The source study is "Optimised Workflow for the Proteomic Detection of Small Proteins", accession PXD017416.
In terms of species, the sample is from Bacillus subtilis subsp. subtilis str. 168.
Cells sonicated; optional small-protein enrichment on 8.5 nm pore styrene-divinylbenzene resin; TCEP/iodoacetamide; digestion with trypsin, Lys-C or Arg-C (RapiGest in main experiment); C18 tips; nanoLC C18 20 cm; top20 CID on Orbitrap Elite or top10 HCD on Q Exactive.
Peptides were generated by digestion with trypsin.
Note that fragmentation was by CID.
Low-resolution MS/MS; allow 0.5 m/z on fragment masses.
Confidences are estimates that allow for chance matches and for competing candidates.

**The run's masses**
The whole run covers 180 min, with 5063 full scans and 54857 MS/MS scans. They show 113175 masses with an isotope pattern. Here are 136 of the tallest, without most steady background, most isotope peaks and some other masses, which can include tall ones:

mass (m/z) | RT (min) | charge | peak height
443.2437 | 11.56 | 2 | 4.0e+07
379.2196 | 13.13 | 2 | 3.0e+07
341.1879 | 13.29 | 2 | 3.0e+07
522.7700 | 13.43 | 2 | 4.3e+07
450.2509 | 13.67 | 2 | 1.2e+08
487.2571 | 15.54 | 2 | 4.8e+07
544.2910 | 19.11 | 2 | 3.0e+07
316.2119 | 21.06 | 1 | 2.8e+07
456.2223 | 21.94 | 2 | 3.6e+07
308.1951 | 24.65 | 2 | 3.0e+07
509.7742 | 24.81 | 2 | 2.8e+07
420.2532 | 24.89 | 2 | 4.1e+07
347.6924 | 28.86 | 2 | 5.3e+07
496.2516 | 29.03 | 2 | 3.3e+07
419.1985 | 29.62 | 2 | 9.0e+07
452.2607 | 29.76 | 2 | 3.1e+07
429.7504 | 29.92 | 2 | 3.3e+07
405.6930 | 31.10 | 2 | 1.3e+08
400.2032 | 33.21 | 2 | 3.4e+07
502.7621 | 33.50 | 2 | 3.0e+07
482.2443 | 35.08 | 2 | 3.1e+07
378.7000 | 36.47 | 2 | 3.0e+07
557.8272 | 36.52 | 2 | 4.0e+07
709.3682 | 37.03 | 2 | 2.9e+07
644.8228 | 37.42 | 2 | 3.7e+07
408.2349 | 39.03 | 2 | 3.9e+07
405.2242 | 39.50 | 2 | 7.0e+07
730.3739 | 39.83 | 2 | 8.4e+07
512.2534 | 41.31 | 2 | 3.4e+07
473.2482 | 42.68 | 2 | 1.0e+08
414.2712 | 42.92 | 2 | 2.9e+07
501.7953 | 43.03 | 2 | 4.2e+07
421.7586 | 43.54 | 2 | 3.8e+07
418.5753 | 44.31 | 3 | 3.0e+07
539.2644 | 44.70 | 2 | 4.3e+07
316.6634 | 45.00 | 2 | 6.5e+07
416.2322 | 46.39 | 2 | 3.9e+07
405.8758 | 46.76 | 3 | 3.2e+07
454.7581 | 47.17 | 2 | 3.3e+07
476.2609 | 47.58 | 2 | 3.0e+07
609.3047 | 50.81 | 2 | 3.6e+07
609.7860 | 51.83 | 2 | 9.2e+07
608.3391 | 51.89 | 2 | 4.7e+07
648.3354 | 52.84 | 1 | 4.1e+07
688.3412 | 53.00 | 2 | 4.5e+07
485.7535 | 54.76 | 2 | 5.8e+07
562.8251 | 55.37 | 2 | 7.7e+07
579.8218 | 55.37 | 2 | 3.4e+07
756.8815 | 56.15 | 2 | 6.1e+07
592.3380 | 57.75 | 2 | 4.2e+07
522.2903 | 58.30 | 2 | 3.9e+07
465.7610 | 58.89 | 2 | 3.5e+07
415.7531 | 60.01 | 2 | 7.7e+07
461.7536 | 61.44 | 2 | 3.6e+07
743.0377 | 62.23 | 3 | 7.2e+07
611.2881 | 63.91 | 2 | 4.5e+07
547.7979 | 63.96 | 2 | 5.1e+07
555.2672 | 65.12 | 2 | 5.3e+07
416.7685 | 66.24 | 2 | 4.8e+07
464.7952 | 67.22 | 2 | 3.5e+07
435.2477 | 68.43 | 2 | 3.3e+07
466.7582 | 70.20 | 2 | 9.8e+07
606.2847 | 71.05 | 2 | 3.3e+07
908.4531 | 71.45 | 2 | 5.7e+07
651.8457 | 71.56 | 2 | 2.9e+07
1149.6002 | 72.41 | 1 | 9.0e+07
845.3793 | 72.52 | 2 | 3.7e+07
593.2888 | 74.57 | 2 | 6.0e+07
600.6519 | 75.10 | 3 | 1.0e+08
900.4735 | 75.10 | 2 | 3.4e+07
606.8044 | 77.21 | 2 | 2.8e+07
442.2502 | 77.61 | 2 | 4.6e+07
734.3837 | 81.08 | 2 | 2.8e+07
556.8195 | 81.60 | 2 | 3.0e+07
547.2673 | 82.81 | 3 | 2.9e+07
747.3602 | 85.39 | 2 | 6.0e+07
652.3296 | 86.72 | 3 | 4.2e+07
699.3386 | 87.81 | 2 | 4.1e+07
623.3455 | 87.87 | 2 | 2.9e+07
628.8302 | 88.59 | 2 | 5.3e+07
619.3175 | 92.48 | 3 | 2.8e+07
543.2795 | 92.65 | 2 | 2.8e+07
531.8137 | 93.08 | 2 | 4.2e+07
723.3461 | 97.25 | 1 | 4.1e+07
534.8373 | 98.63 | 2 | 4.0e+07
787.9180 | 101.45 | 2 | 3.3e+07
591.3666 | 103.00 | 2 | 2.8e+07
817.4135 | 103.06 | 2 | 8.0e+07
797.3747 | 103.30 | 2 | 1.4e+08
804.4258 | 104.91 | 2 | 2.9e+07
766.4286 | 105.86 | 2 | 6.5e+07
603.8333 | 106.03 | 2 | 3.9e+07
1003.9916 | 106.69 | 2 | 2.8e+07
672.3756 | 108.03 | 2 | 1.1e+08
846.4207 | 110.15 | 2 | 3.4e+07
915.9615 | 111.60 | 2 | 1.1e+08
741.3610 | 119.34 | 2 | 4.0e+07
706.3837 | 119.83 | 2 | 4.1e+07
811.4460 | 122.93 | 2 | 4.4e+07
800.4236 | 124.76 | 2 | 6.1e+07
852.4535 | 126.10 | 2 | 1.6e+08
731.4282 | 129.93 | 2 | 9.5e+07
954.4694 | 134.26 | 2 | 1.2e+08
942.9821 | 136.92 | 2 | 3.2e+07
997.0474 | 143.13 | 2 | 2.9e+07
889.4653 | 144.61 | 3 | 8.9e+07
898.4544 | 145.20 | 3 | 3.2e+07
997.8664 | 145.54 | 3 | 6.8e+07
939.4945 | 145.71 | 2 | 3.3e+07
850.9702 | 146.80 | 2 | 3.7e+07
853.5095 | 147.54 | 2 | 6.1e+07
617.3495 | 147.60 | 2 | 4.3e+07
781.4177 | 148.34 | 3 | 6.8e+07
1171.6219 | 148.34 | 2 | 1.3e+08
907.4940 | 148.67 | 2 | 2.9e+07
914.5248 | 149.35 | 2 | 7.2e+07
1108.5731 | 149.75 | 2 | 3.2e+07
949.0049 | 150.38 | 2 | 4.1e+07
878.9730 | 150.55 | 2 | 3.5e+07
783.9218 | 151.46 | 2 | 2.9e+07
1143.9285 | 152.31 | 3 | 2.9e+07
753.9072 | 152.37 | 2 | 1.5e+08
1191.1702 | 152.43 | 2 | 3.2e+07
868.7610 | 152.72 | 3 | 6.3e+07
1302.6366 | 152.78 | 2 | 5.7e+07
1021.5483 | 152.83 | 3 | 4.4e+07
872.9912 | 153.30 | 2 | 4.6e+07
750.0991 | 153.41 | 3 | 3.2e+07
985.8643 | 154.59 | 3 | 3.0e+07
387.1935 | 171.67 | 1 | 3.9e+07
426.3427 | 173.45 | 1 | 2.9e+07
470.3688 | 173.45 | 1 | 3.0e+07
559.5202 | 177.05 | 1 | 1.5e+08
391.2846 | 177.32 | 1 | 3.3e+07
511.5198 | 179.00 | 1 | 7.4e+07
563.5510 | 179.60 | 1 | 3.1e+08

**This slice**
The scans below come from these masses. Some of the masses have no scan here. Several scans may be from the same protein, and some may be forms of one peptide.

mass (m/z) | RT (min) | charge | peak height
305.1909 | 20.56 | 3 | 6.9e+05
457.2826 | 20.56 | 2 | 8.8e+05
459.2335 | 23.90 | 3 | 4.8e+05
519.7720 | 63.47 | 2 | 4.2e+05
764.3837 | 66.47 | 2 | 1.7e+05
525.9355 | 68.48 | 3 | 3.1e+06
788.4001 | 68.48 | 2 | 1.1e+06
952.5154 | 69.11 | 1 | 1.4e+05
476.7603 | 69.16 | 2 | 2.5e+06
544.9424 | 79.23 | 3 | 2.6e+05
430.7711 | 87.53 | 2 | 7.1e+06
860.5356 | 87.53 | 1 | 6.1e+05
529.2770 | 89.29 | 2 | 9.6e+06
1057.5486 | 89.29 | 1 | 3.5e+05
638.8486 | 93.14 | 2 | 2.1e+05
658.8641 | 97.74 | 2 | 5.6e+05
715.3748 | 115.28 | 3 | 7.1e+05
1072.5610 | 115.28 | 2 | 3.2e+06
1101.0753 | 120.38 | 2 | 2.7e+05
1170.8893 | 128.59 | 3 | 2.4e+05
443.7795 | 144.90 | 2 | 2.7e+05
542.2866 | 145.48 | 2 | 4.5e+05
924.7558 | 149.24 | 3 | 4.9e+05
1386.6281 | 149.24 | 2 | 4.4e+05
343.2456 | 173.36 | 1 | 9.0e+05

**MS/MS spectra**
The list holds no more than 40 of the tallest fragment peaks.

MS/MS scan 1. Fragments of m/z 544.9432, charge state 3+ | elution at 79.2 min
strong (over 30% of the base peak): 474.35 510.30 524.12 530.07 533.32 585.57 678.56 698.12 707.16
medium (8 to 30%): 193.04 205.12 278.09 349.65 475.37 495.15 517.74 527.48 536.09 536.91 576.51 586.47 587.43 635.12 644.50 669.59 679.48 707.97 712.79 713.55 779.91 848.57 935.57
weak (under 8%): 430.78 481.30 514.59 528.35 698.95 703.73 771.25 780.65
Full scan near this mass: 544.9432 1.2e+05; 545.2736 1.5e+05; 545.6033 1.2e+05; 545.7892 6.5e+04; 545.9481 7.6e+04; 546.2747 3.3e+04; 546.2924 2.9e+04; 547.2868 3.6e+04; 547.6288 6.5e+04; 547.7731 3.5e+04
Candidate sequences:
1. (cam)-YGSVPHSGFGLGLER (confidence 85%)
Peak annotations: y4+ 474.35; y5+ 587.43; y6+ 644.50; y8+ 848.57; y9+ 935.57; y11++ 585.57; y12++ 635.12; y13++ 678.56; y14++ 707.16; b2+ 278.09; b6++ 349.65; b9++ 495.15; b10++ 524.12; y11-H2O++ 576.51; y13-H2O++ 669.59; y14-H2O++ 698.12; a5+ 533.32; y4+ M+1 475.37

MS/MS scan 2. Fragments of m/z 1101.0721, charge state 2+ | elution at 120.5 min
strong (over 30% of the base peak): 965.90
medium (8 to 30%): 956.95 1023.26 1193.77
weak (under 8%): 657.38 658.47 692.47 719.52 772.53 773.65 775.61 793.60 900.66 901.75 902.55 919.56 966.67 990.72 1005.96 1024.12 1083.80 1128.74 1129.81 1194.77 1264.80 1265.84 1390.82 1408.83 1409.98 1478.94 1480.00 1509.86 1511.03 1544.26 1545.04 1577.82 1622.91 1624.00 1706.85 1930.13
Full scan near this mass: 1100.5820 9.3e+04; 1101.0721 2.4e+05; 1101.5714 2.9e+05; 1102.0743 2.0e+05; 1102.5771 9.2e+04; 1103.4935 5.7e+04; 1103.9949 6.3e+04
Candidate sequences:
1. (cam)-VDPPILTGSAPEGTTELFATK (confidence 40%)
Peak annotations: y11+ 1193.77; y12+ 1264.80; y14+ 1408.83; y15+ 1509.86; y19++ 965.90; y20++ 1023.26; b6+ 692.47; b7+ 793.60; y14-H2O+ 1390.82; y19-H2O++ 956.95; b9-H2O+ 919.56; b10-H2O+ 990.72; y11+ M+1 1194.77; y12+ M+1 1265.84; y14+ M+1 1409.98; y15+ M+1 1511.03

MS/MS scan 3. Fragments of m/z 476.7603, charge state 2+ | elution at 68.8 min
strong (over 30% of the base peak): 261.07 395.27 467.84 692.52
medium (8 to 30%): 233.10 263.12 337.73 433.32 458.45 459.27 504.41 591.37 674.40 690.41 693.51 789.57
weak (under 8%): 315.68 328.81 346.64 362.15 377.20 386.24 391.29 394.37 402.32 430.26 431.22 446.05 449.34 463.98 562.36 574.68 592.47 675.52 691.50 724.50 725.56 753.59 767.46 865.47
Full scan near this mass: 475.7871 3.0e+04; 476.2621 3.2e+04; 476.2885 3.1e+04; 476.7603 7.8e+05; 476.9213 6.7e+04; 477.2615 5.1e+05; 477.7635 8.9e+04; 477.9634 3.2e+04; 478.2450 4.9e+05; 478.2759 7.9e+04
Candidate sequences:
1. YPTSLKPF (confidence 99%)
Peak annotations: y2+ 263.12; y3+ 391.29; y4+ 504.41; y5+ 591.37; y6+ 692.52; y7+ 789.57; y7++ 395.27; b2+ 261.07; b3+ 362.15; b4+ 449.34; b5+ 562.36; b6+ 690.41; y6-H2O+ 674.40; a2+ 233.10; precursor-H2O++ 467.84; y5+ M+1 592.47; b6+ M+1 691.50; y6+ M+1 693.51

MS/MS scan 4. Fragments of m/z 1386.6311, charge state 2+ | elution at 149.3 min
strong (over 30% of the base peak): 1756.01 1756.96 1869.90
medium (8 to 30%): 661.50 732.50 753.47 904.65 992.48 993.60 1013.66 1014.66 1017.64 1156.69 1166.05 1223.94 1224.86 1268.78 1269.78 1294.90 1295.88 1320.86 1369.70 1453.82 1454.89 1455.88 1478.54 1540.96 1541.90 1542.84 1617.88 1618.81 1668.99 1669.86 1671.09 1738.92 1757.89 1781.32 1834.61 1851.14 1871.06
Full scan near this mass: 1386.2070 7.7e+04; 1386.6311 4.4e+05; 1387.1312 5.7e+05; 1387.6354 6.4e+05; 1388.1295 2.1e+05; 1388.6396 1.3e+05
Candidate sequences:
1. YFDEDAYLSQSGQLYMEAAAMALGK (confidence 90%)
Peak annotations: y7+ 661.50; y8+ 732.50; y10+ 992.48; y12+ 1268.78; y14+ 1453.82; y15+ 1540.96; y16+ 1668.99; y17+ 1756.01; b7+ 904.65; b8+ 1017.64; b14+ 1617.88; y17-NH3+ 1738.92; y18-H2O+ 1851.14; y12+ M+1 1269.78; y14+ M+1 1454.89; y15+ M+1 1541.90; b14+ M+1 1618.81

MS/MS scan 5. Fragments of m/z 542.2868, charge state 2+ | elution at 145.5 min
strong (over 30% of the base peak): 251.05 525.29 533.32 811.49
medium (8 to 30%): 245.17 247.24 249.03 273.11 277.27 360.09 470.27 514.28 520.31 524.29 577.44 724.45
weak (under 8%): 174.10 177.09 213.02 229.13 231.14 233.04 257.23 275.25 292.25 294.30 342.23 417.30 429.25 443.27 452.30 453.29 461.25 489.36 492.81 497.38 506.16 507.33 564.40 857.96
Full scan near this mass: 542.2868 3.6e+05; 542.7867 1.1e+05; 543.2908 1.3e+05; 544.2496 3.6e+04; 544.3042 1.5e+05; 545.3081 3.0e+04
Candidate sequences:
1. (+26)-VFSFGPTFR (confidence 60%)
Peak annotations: y4+ 520.31; y5+ 577.44; y6+ 724.45; y7+ 811.49; b2+ 273.11; b3+ 360.09; b4+ 507.33; b5+ 564.40; b3-H2O+ 342.23; b4-H2O+ 489.36; a2+ 245.17; precursor-H2O++ 533.32

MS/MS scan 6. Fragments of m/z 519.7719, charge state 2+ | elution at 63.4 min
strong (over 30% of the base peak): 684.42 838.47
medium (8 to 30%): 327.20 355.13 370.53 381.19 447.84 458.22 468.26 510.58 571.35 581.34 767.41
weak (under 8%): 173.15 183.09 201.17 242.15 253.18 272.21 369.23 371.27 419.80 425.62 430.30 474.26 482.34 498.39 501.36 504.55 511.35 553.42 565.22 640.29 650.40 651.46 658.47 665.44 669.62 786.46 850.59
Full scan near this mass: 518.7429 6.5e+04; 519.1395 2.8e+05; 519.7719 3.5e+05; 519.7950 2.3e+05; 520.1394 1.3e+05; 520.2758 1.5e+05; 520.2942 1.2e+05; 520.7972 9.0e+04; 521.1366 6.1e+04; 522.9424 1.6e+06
Candidate sequences:
1. TVAWISGAPH (confidence 99%)
Peak annotations: y2+ 253.18; y4+ 381.19; y5+ 468.26; y6+ 581.34; y7+ 767.41; y8+ 838.47; y8++ 419.80; b2+ 201.17; b3+ 272.21; b4+ 458.22; b5+ 571.35; b6+ 658.47; b8+ 786.46; b2-H2O+ 183.09; b5-H2O+ 553.42; b6-H2O+ 640.29; a2+ 173.15; a4+ 430.30; precursor-H2O++ 510.58

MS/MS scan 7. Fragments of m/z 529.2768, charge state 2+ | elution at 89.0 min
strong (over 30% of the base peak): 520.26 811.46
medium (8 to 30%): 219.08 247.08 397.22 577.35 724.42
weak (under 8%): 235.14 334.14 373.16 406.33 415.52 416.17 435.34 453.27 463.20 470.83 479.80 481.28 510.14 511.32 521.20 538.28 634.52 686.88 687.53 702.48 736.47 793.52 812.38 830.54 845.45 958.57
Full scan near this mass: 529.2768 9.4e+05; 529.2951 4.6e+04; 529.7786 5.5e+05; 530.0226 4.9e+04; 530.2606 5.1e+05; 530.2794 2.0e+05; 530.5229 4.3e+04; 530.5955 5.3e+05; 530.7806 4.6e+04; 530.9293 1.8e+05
Candidate sequences:
1. VFSFGPTFR (confidence 99%)
Peak annotations: y5+ 577.35; y6+ 724.42; y7+ 811.46; y8+ 958.57; y8++ 479.80; b2+ 247.08; b3+ 334.14; b4+ 481.28; y7-H2O++ 397.22; b4-H2O+ 463.20; a2+ 219.08; a4+ 453.27; y7+ M+1 812.38

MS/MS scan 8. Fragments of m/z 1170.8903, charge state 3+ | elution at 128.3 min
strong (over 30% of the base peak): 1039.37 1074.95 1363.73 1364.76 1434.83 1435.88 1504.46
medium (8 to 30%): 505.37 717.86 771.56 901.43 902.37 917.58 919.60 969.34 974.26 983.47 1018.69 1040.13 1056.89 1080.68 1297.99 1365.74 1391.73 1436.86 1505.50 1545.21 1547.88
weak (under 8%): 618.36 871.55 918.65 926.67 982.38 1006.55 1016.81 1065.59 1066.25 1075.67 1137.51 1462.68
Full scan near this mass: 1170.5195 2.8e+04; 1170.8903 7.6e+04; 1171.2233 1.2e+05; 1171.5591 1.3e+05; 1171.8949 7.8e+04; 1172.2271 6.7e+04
Candidate sequences:
1. YMQPASDREDVVLC(cam)ADLIAPEGYGEIIGGSER (confidence 90%)
Peak annotations: y5+ 505.37; y6+ 618.36; y9+ 917.58; y10+ 1080.68; y11+ 1137.51; y13+ 1363.73; y14+ 1434.83; y14++ 717.86; y15+ 1547.88; y29++ 1545.21; b12+ 1391.73; b17++ 982.38; b18++ 1039.37; b19++ 1074.95; b23++ 1297.99; b19-H2O++ 1065.59; y27+++ or b17-NH3++ 974.26; y9+ M+1 918.65; y13+ M+1 1364.76; y14+ M+1 1435.88

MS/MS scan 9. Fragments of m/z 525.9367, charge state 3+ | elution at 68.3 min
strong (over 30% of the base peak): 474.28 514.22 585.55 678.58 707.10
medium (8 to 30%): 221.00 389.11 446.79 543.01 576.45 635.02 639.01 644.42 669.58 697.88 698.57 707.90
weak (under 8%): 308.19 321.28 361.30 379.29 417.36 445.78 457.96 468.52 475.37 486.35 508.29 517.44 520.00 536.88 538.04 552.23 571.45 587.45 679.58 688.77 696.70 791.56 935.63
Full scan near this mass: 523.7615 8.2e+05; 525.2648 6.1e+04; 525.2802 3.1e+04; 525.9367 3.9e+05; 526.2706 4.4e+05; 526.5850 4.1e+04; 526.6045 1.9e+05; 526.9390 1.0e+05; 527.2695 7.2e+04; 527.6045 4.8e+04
Compared with scan 1, this peptide measures about 57.02 Da lighter. Shared peaks include scan 1's y4+, y5+, y6+, y9+, y11++, y12++, y13++ and y14++. Shifted by that mass, divided by the ion's charge: scan 1's b2+ to 221.00, b6++ to 321.28, y8+ to 791.56 (y7+ here).
Candidate sequences:
1. YGSVPHSGFGLGLER (confidence 99%)
Peak annotations: y3+ 417.36; y4+ 474.28; y5+ 587.45; y6+ 644.42; y7+ 791.56; y9+ 935.63; y9++ 468.52; y10++ 536.88; y11++ 585.55; y12++ 635.02; y13++ 678.58; y14++ 707.10; b2+ 221.00; b3+ 308.19; b6++ 321.28; y11-H2O++ 576.45; y13-H2O++ 669.58; y13-H2O+++ 446.79; y14-H2O++ 697.88; b4-H2O+ 389.11; b11-H2O++ 543.01; b12-H2O++ 571.45; y4+ M+1 475.37

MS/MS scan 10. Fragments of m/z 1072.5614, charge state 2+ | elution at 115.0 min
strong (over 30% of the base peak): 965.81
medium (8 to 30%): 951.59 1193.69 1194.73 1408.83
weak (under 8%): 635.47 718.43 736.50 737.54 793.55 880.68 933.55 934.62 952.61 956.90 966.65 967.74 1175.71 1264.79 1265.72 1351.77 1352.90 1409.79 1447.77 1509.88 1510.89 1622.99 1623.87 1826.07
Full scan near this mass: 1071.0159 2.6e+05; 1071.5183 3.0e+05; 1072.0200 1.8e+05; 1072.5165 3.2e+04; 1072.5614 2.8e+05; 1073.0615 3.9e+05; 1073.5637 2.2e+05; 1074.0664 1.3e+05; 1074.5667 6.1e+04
Candidate sequences:
1. VDPPILTGSAPEGTTELFATK (confidence 90%)
Peak annotations: y11+ 1193.69; y12+ 1264.79; y13+ 1351.77; y14+ 1408.83; y15+ 1509.88; y16+ 1622.99; y19++ 965.81; b6+ 635.47; b7+ 736.50; b8+ 793.55; b9+ 880.68; b10+ 951.59; b18+ 1826.07; y11-H2O+ 1175.71; b7-H2O+ 718.43; b10-H2O+ 933.55; b10+ M+1 952.61; y11+ M+1 1194.73; y12+ M+1 1265.72; y13+ M+1 1352.90; y14+ M+1 1409.79; y15+ M+1 1510.89; y16+ M+1 1623.87

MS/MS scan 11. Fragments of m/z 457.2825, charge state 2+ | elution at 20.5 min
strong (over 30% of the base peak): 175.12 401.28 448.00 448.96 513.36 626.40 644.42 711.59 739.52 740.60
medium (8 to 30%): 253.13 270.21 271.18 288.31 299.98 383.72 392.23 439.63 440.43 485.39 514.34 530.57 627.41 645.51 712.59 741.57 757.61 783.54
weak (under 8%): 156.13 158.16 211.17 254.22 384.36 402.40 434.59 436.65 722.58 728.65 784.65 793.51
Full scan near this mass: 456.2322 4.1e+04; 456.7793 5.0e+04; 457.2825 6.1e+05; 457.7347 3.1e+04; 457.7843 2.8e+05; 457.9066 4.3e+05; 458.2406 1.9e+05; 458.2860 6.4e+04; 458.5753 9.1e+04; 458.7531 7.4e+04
Candidate sequences:
1. IRNEIIR (confidence 98%)
Peak annotations: y1+ 175.12; y2+ 288.31; y3+ 401.28; y5+ 644.42; b2+ 270.21; b4+ 513.36; b5+ 626.40; b6+ 739.52; y1-NH3+ 158.16; y2-NH3+ 271.18; y6-NH3+ 783.54; b2-NH3+ 253.13; b6-NH3+ 722.58; precursor-H2O++ 448.00; y3+ M+1 402.40; b4+ M+1 514.34; y5+ M+1 645.51; b6+ M+1 740.60; y6-NH3+ M+1 784.65

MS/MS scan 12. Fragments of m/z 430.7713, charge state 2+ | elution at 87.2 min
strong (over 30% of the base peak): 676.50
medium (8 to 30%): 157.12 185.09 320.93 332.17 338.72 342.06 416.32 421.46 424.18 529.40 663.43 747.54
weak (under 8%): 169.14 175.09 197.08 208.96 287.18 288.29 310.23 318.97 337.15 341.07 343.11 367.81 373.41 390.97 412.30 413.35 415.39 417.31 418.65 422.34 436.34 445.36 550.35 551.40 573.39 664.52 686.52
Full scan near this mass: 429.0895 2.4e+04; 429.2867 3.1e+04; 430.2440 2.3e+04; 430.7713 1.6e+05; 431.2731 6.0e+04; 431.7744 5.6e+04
Candidate sequences:
1. IAFLQLR (confidence 99%)
Peak annotations: y1+ 175.09; y2+ 288.29; y3+ 416.32; y4+ 529.40; y5+ 676.50; y5++ 338.72; y6+ 747.54; b2+ 185.09; b3+ 332.17; b4+ 445.36; b5+ 573.39; b6+ 686.52; y1-H2O+ or a2+ 157.12

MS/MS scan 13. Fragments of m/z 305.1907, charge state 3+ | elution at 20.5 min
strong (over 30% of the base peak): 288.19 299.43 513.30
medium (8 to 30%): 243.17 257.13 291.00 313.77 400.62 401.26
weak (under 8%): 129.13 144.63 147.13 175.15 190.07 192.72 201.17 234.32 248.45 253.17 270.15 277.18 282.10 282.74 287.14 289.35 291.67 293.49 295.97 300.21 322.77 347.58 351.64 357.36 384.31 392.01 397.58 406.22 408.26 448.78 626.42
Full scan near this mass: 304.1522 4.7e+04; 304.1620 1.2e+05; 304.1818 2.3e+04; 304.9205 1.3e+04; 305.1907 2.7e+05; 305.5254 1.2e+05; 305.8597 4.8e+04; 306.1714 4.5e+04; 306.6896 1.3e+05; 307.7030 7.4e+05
Same neutral mass as scan 11, at another charge and at about the same time. Shared peaks include scan 11's b4+, b5+, y1+, y2+ and y3+.
Candidate sequences:
1. IRNEIIR (confidence 99%)
Peak annotations: y1+ 175.15; y2+ 288.19; y3+ 401.26; y3++ 201.17; y5++ 322.77; y6++ 400.62; b4+ 513.30; b5+ 626.42; b2-NH3+ 253.17; b5++ or y5-H2O++ 313.77; precursor-H2O+++ 299.43

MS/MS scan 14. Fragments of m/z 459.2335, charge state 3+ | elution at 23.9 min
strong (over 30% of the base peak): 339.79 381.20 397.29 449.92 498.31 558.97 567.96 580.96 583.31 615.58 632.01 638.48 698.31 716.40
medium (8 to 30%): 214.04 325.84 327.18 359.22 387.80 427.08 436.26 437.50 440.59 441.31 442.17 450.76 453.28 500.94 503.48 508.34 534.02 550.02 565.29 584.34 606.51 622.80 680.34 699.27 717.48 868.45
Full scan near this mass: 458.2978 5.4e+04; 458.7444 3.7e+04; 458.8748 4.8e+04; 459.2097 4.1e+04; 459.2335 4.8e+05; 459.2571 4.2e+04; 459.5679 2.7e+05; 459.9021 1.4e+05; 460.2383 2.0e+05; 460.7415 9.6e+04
Candidate sequences:
1. LKEHGLDSDAYK (confidence 99%)
Peak annotations: y3+ 381.20; y5+ 583.31; y6+ 698.31; y8+ 868.45; y9++ 503.48; y10++ 567.96; y11++ 632.01; b4+ 508.34; b6++ 339.79; b7++ 397.29; b9++ 498.31; b10++ 534.02; b11++ 615.58; y6-H2O+ 680.34; y11-H2O++ 622.80; b11-H2O++ 606.51; b5+ or y5-H2O+ 565.29; precursor-H2O+++ 453.28; y5+ M+1 584.34; y6+ M+1 699.27

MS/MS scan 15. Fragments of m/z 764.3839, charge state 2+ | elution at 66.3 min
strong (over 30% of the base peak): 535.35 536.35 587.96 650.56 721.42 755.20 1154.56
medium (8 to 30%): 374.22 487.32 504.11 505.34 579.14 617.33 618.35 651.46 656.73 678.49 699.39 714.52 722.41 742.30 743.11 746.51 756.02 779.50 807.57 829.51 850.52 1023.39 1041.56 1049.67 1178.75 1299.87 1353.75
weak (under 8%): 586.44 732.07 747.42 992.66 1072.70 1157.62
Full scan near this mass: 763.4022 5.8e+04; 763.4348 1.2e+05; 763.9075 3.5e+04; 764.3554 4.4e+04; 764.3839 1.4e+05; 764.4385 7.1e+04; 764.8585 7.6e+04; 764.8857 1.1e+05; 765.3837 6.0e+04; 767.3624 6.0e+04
Candidate sequences:
1. ERIHDMELLESR (confidence 99%)
Peak annotations: y4+ 504.11; y5+ 617.33; y6+ 746.51; y8+ 992.66; b4+ 536.35; b11+ 1353.75; y4-NH3+ 487.32; precursor-H2O++ 755.20; y6+ M+1 747.42

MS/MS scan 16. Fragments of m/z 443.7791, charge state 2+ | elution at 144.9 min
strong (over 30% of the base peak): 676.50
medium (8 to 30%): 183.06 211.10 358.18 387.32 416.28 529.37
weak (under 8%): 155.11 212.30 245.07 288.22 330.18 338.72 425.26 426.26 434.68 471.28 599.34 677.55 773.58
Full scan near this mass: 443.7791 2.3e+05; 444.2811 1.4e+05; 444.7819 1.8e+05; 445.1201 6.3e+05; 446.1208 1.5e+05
Candidate sequences: unknown

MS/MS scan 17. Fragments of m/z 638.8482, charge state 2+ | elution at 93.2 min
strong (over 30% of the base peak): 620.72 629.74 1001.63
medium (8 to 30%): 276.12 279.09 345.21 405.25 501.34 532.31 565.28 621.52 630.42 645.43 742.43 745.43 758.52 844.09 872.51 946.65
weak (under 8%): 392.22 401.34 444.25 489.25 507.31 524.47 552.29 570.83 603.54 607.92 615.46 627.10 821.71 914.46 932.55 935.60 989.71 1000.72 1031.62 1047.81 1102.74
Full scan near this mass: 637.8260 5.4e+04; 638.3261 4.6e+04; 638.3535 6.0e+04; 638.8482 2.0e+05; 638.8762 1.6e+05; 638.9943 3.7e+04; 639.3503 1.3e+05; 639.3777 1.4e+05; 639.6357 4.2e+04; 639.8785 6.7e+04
Candidate sequences:
1. (cam)-DGTGFIQGVVVK (confidence 60%)
2. D(cam)GTGFIQGVVVK (confidence 10%)
The site of the modification is ambiguous.
Peak annotations (first sequence): y3+ 345.21; y4+ 444.25; y5+ 501.34; y7+ 742.43; y9+ 946.65; y10+ 1047.81; y10++ 524.47; b9+ 932.55; b10+ 1031.62; y8-NH3+ 872.51; b7-H2O+ 758.52; b9-H2O+ 914.46; a5+ 507.31; a11+ 1102.74; precursor-H2O++ 629.74

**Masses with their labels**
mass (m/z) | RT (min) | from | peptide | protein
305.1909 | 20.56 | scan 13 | IRNEIIR | asnS
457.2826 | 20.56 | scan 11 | IRNEIIR | asnS
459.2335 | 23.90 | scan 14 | LKEHGLDSDAYK | asnS
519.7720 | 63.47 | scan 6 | TVAWISGAPH | asnS
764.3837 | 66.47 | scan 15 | ERIHDMELLESR | asnS
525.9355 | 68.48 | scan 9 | YGSVPHSGFGLGLER | asnS
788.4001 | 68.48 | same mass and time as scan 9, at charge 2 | YGSVPHSGFGLGLER | asnS
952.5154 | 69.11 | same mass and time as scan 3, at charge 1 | YPTSLKPF | asnS
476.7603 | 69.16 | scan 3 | YPTSLKPF | asnS
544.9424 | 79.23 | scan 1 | (cam)-YGSVPHSGFGLGLER | asnS
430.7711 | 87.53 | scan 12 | IAFLQLR | asnS
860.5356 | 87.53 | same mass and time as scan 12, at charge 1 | IAFLQLR | asnS
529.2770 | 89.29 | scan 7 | VFSFGPTFR | asnS
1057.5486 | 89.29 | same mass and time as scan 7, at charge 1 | VFSFGPTFR | asnS
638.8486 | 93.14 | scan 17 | (cam)-DGTGFIQGVVVK (uncertain) | asnS, if the peptide is right
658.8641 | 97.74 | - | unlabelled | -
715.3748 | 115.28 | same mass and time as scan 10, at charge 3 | VDPPILTGSAPEGTTELFATK | asnS
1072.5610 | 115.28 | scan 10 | VDPPILTGSAPEGTTELFATK | asnS
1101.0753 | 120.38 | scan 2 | (cam)-VDPPILTGSAPEGTTELFATK (only a guess) | asnS, if the peptide is right
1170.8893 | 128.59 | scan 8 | YMQPASDREDVVLC(cam)ADLIAPEGYGEIIGGSER | asnS
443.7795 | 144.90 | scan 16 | unlabelled | -
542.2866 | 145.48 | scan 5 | (+26)-VFSFGPTFR (uncertain) | asnS, if the peptide is right
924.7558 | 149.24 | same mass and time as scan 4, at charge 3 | YFDEDAYLSQSGQLYMEAAAMALGK | asnS
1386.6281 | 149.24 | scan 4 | YFDEDAYLSQSGQLYMEAAAMALGK | asnS
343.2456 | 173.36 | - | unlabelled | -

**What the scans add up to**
- Scans 1, 3, 4, 6, 7, 8, 9, 10, 11, 12, 13, 14 and 15: 11 peptides of Asparagine--tRNA ligase (asnS, P39772). These scans cover residues 31-37, 132-138, 152-206, 321-382 and 390-414 of its 430 residues. Scans 2, 5 and 17 may belong here too.